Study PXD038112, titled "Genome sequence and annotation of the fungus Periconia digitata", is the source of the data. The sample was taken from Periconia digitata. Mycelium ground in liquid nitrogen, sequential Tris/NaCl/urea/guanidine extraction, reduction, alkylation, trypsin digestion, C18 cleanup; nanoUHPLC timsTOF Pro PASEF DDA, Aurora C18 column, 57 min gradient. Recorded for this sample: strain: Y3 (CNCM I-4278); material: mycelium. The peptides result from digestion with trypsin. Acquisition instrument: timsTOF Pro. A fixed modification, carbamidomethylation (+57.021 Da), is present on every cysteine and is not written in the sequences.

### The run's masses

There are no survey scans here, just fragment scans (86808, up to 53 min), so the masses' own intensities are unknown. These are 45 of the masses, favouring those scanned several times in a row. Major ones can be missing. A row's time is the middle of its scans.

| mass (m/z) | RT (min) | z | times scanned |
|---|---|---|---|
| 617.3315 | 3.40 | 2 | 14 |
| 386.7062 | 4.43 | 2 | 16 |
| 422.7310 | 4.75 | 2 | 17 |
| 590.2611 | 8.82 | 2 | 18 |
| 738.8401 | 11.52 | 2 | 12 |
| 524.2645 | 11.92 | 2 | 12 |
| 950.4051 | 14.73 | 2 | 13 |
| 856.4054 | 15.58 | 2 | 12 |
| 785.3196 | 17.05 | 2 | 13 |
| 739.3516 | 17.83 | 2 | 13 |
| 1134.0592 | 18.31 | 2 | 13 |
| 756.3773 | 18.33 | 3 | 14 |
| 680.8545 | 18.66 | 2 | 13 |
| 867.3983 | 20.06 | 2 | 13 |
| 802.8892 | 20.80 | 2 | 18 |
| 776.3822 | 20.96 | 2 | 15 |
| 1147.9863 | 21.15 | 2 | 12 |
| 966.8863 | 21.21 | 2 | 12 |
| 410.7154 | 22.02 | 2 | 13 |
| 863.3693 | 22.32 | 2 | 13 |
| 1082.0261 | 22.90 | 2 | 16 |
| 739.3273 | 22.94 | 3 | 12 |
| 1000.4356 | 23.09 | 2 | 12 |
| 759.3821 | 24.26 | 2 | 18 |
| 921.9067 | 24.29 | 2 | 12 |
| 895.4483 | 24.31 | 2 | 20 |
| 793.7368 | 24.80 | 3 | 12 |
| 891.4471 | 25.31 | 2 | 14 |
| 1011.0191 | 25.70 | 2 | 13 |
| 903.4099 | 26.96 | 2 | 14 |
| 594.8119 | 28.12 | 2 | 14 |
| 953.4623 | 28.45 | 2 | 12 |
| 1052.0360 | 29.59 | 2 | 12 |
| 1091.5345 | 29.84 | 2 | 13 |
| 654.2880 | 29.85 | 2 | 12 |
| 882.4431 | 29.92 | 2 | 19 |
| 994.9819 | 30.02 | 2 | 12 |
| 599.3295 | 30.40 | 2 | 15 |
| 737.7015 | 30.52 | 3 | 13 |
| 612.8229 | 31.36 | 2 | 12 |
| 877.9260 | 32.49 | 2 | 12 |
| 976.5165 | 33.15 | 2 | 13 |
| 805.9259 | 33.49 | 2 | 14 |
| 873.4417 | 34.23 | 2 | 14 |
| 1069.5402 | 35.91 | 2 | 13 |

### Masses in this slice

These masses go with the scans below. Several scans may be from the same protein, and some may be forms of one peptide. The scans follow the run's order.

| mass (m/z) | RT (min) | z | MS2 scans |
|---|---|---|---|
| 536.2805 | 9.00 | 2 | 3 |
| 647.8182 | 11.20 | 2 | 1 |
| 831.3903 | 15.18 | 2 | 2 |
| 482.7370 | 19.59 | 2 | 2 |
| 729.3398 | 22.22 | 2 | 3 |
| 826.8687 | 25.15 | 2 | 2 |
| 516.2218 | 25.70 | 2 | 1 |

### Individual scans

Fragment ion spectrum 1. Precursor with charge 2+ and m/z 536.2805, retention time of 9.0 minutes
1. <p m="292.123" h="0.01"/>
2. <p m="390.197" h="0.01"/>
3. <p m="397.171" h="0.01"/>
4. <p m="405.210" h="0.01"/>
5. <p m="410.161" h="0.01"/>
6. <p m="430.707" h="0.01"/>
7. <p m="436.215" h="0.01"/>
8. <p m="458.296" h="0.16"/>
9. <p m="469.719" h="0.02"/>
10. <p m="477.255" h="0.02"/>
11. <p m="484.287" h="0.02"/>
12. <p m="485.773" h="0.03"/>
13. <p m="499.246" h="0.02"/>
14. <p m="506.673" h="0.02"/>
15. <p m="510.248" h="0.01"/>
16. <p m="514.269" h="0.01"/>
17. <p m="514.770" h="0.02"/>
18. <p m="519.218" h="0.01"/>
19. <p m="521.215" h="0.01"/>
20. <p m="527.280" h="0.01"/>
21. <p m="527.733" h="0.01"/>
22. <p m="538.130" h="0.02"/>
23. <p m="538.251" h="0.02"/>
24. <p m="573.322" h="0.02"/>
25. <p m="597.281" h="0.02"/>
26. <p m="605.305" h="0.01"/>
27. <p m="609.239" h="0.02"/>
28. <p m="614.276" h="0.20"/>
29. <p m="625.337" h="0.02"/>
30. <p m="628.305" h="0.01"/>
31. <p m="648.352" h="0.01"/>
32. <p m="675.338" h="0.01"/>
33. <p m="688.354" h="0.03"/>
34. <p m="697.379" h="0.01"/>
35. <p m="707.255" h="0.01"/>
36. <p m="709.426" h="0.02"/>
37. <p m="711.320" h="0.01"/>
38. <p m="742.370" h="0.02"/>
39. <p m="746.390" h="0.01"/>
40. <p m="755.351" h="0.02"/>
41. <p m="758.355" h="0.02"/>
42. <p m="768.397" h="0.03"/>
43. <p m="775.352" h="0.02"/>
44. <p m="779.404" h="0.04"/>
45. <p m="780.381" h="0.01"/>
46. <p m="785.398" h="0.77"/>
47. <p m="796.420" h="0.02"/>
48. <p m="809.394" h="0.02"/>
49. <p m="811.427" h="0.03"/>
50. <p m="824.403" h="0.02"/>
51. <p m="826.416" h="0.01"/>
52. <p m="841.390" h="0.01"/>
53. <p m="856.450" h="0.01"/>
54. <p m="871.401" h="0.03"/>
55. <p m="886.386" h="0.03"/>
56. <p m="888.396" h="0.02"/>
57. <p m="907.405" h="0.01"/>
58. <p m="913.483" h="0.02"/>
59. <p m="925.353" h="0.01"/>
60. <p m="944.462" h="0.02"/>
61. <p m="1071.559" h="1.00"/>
Fragment annotation: 458.296 is y4, 573.322 is y5, 688.354 is y6, 785.398 is y7, 913.483 is y8, 485.773 is y9^2, 499.246 is b5, 614.276 is b6, 711.320 is b7, 824.403 is b8, 477.255 is y9-17^2, 796.420 is a8, 527.280 is p-18^2, 1071.559 is p, 538.251 is internal-PDDPL
Best hit: TGKPDDPLTK
Confidence: 99%

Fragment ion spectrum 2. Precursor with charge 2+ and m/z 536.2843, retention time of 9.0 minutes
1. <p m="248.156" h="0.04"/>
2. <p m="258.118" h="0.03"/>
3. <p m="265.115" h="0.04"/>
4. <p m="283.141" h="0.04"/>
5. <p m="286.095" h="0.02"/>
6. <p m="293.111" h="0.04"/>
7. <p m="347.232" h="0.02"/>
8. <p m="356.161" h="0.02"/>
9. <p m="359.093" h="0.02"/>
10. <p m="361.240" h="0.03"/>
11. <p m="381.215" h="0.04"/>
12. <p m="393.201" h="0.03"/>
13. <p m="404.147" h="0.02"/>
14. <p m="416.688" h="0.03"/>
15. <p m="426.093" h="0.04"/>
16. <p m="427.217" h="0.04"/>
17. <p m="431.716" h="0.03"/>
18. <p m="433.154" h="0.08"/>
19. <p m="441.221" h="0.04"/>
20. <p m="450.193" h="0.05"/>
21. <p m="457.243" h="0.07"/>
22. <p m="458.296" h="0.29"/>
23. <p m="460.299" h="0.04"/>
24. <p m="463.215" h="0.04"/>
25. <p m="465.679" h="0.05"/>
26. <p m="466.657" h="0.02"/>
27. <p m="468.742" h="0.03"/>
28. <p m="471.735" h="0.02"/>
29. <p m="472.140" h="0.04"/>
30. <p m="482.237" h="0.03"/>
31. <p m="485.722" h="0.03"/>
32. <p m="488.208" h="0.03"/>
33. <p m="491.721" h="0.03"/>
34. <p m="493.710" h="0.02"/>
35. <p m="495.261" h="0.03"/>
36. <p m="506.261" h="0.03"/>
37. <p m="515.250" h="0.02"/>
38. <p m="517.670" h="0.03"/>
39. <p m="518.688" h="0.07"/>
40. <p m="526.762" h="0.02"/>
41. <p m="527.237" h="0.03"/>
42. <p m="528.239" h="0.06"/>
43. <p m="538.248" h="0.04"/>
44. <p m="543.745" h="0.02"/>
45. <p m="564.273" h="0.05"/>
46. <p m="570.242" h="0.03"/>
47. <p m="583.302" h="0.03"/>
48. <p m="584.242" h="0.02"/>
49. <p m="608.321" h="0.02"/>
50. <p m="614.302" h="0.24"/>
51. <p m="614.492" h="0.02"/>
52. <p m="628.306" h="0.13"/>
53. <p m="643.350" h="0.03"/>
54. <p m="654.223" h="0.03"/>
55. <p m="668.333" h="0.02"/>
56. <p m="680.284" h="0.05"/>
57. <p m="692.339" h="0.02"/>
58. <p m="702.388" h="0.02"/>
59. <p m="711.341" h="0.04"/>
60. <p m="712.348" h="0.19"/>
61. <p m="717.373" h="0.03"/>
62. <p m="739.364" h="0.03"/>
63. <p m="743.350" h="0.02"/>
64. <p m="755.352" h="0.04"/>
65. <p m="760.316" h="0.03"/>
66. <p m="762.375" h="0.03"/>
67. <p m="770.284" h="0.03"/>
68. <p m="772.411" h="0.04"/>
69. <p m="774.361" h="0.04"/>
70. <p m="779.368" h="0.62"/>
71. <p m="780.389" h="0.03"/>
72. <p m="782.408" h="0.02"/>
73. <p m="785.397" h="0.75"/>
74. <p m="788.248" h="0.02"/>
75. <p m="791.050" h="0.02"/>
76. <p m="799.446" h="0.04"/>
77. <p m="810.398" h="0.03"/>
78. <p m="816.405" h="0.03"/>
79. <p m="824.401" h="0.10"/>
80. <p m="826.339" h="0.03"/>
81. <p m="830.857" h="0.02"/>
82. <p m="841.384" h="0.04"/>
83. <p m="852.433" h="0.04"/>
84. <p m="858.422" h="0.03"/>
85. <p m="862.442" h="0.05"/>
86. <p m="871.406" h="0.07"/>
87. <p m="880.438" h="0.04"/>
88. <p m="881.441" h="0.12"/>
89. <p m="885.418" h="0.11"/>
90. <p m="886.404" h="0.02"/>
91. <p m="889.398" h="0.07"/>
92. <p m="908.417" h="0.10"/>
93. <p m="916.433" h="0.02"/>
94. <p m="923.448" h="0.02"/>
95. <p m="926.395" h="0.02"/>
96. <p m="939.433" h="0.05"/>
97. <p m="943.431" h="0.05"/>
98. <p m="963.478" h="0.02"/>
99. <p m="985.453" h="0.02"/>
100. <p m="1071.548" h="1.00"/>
Same precursor as scan 1 and at about the same time. Shared peaks include that scan's b8, y4 and y7.
Fragment annotation: 248.156 is y2, 361.240 is y3, 458.296 is y4, 785.397 is y7, 393.201 is y7^2, 457.243 is y8^2, 711.341 is b7, 356.161 is b7^2, 824.401 is b8, 908.417 is b9-17
Best hit: TGKPDDPLTK
Confidence: 90%

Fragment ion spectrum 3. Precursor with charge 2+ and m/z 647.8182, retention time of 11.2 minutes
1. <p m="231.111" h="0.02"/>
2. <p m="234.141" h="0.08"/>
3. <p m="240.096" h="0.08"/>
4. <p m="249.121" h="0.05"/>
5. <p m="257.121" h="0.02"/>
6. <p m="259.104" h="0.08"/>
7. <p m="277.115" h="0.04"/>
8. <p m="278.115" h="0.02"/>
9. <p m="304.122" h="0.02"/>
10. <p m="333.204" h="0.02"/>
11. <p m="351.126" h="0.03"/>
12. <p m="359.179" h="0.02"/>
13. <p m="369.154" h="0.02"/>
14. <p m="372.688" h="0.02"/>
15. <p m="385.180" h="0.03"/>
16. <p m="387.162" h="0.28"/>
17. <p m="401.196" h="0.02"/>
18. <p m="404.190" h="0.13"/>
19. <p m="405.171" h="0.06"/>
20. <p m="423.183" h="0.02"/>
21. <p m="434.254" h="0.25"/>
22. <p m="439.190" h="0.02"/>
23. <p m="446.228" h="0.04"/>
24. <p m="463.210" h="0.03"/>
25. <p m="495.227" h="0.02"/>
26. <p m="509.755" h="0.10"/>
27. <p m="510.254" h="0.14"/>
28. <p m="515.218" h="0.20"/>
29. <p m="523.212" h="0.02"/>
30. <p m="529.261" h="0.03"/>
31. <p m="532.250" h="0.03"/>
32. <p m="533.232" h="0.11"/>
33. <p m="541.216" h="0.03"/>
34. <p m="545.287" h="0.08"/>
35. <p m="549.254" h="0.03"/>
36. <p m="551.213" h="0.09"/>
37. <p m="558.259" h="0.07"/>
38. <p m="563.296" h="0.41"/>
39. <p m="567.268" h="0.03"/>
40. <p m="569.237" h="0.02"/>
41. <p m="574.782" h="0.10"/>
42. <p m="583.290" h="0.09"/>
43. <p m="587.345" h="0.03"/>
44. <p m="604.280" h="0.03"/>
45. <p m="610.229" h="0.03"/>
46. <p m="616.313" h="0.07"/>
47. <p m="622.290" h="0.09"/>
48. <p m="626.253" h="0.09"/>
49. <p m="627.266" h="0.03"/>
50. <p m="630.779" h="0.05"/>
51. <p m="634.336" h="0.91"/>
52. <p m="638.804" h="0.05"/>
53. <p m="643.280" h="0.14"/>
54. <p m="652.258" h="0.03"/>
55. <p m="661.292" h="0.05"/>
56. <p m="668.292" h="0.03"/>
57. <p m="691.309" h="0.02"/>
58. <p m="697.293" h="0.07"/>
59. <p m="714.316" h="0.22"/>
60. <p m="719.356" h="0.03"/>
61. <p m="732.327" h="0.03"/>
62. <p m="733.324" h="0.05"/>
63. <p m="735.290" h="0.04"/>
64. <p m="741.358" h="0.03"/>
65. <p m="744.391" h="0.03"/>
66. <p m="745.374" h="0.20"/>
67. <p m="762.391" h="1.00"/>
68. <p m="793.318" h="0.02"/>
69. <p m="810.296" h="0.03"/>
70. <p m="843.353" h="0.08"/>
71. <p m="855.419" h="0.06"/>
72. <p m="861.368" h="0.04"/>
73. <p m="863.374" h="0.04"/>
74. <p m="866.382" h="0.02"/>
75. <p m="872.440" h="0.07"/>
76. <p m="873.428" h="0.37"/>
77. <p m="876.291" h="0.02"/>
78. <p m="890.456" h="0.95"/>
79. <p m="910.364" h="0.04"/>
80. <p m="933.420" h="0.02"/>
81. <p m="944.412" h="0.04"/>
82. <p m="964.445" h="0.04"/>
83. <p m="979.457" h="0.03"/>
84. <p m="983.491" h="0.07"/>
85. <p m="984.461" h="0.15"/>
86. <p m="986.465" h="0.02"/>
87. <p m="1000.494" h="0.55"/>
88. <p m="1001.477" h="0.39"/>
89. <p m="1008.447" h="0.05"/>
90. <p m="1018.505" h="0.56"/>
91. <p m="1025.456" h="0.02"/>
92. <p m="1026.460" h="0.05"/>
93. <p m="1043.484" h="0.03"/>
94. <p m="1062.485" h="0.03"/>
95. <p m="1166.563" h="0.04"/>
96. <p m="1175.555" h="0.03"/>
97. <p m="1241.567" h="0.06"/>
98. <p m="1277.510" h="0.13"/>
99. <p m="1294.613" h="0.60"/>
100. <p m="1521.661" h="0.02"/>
Fragment annotation: 234.141 is y2, 333.204 is y3, 434.254 is y4, 563.296 is y5, 634.336 is y6, 762.391 is y7, 890.456 is y8, 1018.505 is y9, 509.755 is y9^2, 583.290 is y10^2, 277.115 is b2, 405.171 is b3, 533.232 is b4, 661.292 is b5, 732.327 is b6, 861.368 is b7, 545.287 is y5-18, 616.313 is y6-18, 744.391 is y7-18, 745.374 is y7-17, 372.688 is y7-18^2, 872.440 is y8-18, 873.428 is y8-17, 1000.494 is y9-18, 1001.477 is y9-17, 574.782 is y10-17^2, 259.104 is b2-18, 387.162 is b3-18, 515.218 is b4-18, 643.280 is b5-18, 714.316 is b6-18, 843.353 is b7-18, 944.412 is b8-18, 1043.484 is b9-18, 249.121 is a2, 638.804 is p-18^2, 1294.613 is p, 257.121 is internal-QQ, 385.180 is internal-QQQ, 401.196 is internal-AETV, 404.190 is internal-FQQ
Best hit: EFQQQAETVSK
Confidence: 99%

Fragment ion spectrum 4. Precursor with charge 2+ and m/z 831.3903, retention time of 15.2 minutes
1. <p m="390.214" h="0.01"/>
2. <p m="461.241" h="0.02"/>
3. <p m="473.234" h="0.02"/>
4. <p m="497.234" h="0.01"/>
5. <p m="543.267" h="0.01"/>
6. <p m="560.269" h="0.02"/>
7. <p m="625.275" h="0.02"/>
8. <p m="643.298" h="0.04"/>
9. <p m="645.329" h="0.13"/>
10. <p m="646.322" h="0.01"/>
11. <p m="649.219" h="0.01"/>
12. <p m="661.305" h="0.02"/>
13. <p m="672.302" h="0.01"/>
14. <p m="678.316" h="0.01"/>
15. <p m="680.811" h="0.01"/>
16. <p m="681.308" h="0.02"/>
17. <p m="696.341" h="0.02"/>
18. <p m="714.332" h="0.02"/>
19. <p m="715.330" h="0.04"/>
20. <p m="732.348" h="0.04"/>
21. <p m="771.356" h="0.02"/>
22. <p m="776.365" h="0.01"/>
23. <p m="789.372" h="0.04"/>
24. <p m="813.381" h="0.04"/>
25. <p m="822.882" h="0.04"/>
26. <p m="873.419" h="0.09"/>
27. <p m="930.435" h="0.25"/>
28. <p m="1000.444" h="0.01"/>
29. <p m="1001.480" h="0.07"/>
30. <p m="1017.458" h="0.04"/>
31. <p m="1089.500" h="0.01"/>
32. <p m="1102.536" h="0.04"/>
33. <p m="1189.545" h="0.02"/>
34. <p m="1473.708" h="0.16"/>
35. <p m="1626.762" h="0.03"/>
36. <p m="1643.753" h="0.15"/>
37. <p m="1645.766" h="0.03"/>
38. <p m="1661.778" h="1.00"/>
Fragment annotation: 390.214 is y3, 461.241 is y4, 645.329 is y6, 776.365 is y7, 873.419 is y8, 930.435 is y9, 1001.480 is y10, 1102.536 is y11, 1189.545 is y12, 680.811 is y14^2, 1473.708 is y15, 473.234 is b5, 560.269 is b6, 661.305 is b7, 732.348 is b8, 789.372 is b9, 1017.458 is b11, 672.302 is y14-17^2, 643.298 is b7-18, 714.332 is b8-18, 715.330 is b8-17, 771.356 is b9-18, 1000.444 is b11-17, 822.882 is p-17^2, 1661.778 is p
Best hit: STLGNSTAGPMPSAQSR
Confidence: 99%

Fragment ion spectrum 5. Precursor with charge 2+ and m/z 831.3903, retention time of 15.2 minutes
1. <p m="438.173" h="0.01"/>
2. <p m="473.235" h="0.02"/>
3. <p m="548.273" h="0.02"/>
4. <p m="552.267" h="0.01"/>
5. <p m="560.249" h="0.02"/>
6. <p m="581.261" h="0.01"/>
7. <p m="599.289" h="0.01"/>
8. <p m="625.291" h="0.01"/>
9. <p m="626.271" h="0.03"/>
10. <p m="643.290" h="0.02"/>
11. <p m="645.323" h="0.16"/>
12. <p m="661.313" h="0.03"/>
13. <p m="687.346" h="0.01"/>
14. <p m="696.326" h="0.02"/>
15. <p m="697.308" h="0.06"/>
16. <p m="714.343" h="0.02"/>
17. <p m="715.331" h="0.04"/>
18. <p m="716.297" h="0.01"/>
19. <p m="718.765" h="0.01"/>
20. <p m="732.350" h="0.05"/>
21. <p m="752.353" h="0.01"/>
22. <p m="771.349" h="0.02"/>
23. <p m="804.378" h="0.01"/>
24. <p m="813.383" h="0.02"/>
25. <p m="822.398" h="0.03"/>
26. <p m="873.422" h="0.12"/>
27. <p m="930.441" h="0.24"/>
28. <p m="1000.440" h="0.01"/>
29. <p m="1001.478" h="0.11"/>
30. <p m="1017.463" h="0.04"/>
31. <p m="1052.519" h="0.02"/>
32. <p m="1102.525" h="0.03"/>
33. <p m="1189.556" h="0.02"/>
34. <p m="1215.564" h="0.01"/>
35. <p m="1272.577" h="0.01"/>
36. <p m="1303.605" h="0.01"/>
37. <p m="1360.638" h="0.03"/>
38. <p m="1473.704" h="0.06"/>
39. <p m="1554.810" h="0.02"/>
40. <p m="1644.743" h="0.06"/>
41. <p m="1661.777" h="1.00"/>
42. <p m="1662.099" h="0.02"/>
Same precursor as scan 4 and at about the same time. Shared peaks include that scan's b11, y6, y8, y9, y10, y11, y12 and y15.
Fragment annotation: 548.273 is y5, 645.323 is y6, 873.422 is y8, 930.441 is y9, 1001.478 is y10, 1102.525 is y11, 1189.556 is y12, 1303.605 is y13, 1473.704 is y15, 473.235 is b5, 661.313 is b7, 732.350 is b8, 1017.463 is b11, 1272.577 is b14, 643.290 is y13-18^2, 714.343 is b8-18, 715.331 is b8-17, 771.349 is b9-18, 1000.440 is b11-17, 822.398 is p-18^2, 1661.777 is p
Best hit: STLGNSTAGPMPSAQSR
Confidence: 99%

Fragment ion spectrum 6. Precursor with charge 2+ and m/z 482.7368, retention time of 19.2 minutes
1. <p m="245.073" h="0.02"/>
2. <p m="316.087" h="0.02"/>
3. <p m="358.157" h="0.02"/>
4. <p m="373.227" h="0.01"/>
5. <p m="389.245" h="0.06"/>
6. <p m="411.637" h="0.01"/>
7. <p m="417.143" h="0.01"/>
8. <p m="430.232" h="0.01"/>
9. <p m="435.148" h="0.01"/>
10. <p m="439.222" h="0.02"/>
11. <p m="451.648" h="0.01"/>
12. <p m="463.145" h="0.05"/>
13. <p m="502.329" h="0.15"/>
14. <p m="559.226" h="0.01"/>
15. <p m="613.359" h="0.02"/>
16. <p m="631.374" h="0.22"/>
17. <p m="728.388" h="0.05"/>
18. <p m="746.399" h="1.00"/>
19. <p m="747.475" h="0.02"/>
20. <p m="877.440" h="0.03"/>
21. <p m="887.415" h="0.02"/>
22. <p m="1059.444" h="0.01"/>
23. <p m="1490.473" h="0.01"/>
Fragment annotation: 389.245 is y3, 502.329 is y4, 631.374 is y5, 746.399 is y6, 877.440 is y7, 439.222 is y7^2, 463.145 is b4, 613.359 is y5-18, 728.388 is y6-18, 435.148 is a4, 245.073 is internal-DE, 358.157 is internal-DEI
Best hit: SMDEIITR
Confidence: 99%

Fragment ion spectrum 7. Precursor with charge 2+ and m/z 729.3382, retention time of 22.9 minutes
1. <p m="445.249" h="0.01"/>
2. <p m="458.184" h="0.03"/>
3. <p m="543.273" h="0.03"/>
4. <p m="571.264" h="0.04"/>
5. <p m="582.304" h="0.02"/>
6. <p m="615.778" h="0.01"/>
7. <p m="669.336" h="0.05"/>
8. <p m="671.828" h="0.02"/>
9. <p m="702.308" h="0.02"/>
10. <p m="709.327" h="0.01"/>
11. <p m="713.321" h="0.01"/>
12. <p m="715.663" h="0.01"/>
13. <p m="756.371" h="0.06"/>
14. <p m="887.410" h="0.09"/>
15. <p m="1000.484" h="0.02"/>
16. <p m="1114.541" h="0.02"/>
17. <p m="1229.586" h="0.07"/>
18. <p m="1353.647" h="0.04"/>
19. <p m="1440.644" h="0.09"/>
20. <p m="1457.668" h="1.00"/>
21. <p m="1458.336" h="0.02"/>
Fragment annotation: 445.249 is y5, 582.304 is y6, 669.336 is y7, 756.371 is y8, 887.410 is y9, 1000.484 is y10, 1114.541 is y11, 1229.586 is y12, 671.828 is y13^2, 458.184 is b4, 571.264 is b5, 702.308 is b6, 543.273 is a5, 1457.668 is p
Best hit: DIDNLMSSHGVGGR
Confidence: 99%

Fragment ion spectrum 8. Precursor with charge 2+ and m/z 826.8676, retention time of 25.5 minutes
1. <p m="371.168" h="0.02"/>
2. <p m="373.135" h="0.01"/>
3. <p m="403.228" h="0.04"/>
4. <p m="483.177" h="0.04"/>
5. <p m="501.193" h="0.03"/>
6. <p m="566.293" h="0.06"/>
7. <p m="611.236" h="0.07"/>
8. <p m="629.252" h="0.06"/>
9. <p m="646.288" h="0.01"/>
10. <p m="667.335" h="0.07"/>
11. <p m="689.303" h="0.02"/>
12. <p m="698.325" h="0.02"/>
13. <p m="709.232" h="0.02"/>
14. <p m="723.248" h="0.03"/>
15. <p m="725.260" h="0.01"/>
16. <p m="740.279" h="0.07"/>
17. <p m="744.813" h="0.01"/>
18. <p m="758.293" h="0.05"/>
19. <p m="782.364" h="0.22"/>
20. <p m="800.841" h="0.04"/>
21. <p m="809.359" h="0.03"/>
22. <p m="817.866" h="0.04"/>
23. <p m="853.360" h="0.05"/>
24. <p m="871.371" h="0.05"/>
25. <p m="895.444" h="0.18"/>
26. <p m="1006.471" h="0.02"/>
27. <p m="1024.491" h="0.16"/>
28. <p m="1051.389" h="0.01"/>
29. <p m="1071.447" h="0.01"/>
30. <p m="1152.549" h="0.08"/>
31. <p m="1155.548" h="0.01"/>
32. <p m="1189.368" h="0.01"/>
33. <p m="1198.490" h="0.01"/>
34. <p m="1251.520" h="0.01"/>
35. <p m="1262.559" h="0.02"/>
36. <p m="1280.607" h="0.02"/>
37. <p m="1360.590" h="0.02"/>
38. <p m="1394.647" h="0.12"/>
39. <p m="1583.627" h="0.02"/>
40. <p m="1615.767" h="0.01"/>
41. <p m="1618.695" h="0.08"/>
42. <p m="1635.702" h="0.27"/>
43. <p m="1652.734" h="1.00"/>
Fragment annotation: 403.228 is y3, 566.293 is y4, 667.335 is y5, 782.364 is y6, 895.444 is y7, 1024.491 is y8, 1152.549 is y9, 1280.607 is y10, 1394.647 is y11, 373.135 is b3, 501.193 is b4, 629.252 is b5, 758.293 is b6, 871.371 is b7, 1006.471 is y8-18, 483.177 is b4-18, 611.236 is b5-18, 740.279 is b6-18, 853.360 is b7-18, 817.866 is p-18^2, 1652.734 is p, 371.168 is internal-NQQ
Best hit: EENQQELDTYLDR
Confidence: 99%

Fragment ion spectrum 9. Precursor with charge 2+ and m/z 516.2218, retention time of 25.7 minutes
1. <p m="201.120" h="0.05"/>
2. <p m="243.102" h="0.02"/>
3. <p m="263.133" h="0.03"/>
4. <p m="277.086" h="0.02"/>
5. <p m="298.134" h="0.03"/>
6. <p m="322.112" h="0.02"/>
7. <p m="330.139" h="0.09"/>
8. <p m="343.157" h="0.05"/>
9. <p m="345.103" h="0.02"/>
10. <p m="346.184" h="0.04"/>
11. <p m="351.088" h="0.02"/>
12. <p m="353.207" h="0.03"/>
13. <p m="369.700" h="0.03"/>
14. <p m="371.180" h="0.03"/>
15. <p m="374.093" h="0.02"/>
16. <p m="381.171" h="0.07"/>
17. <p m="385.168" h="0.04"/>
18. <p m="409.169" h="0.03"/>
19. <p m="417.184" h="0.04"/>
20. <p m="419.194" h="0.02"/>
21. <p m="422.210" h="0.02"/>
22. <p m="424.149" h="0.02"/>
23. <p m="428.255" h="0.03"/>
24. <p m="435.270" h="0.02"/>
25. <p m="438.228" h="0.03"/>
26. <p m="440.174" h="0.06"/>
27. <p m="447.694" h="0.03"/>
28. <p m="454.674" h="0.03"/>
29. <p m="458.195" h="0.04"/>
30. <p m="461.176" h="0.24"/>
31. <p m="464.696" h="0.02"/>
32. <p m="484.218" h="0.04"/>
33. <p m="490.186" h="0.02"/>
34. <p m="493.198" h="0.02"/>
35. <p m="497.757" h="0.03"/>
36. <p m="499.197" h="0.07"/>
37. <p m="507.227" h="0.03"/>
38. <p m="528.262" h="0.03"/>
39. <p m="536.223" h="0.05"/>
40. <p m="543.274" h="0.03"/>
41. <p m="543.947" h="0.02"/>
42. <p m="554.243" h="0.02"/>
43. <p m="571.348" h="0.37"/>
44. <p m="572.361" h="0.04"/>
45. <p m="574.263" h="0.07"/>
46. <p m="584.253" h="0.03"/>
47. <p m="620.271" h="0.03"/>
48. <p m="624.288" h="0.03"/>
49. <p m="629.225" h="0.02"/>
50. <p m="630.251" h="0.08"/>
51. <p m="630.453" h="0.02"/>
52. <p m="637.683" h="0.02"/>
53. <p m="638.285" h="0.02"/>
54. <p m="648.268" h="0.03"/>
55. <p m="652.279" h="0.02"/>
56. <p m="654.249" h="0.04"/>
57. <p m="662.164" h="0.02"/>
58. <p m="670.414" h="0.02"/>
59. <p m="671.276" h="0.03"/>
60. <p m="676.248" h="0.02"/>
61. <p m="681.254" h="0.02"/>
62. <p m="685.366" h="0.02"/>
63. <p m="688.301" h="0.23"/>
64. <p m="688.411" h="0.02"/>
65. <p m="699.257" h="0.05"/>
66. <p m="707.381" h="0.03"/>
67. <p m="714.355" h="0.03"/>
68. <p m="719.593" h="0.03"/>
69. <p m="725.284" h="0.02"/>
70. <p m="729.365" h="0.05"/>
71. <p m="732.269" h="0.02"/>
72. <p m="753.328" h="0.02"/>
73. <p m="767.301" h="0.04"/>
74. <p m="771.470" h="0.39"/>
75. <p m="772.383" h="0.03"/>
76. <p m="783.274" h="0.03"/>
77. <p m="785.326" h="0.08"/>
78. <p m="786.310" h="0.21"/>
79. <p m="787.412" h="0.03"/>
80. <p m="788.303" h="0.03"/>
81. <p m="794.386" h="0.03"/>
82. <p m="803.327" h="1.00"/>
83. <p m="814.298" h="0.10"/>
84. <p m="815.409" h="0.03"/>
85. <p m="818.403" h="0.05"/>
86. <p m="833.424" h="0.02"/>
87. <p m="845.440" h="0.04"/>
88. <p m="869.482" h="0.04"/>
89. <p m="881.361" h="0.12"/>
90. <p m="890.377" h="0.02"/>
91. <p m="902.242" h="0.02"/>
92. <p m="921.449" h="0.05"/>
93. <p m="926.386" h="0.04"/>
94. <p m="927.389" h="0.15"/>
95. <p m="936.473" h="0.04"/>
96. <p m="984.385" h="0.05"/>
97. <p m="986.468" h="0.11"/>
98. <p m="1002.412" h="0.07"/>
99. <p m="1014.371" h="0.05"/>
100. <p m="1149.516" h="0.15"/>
Compared with scan 7, the neutral mass is about 426.23 Da lighter. Moved by the same mass: that scan's y8 to 330.139 (y3 here), y9 to 461.176 (y4 here), y10 to 574.263 (y5 here), y11 to 688.301 (y6 here).
Fragment annotation: 330.139 is y3, 461.176 is y4, 574.263 is y5, 688.301 is y6, 803.327 is y7, 671.276 is y6-17, 785.326 is y7-18, 786.310 is y7-17, 440.174 is b4-18, 554.243 is b5-17, 201.120 is a2, 507.227 is p-18^2, 343.157 is internal-IDN, 419.194 is internal-LMSS
Best hit: DIDNLMSSH
Confidence: 99%

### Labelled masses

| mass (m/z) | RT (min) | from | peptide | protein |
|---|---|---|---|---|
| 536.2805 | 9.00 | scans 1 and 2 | TGKPDDPLTK | Nucleoporin NSP1 (A0A9W4XVQ8) |
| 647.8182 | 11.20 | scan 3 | EFQQQAETVSK | Nucleoporin NSP1 (A0A9W4XVQ8) |
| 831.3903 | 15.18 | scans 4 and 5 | STLGNSTAGPMPSAQSR | Nucleoporin NSP1 (A0A9W4XVQ8) |
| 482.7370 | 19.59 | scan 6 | SMDEIITR | Nucleoporin NSP1 (A0A9W4XVQ8) |
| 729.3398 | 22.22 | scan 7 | DIDNLMSSHGVGGR | Nucleoporin NSP1 (A0A9W4XVQ8) |
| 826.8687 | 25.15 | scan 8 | EENQQELDTYLDR | Nucleoporin NSP1 (A0A9W4XVQ8) |
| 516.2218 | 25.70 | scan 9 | DIDNLMSSH | Nucleoporin NSP1 (A0A9W4XVQ8) |

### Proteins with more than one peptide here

- Scans 1, 2, 3, 4, 5, 6, 7, 8 and 9: 7 peptides of Nucleoporin NSP1 (PDIGIT_LOCUS12874, A0A9W4XVQ8). These scans cover residues 439-455, 460-467, 478-488, 525-537, 541-554 and 603-612 of its 688 residues.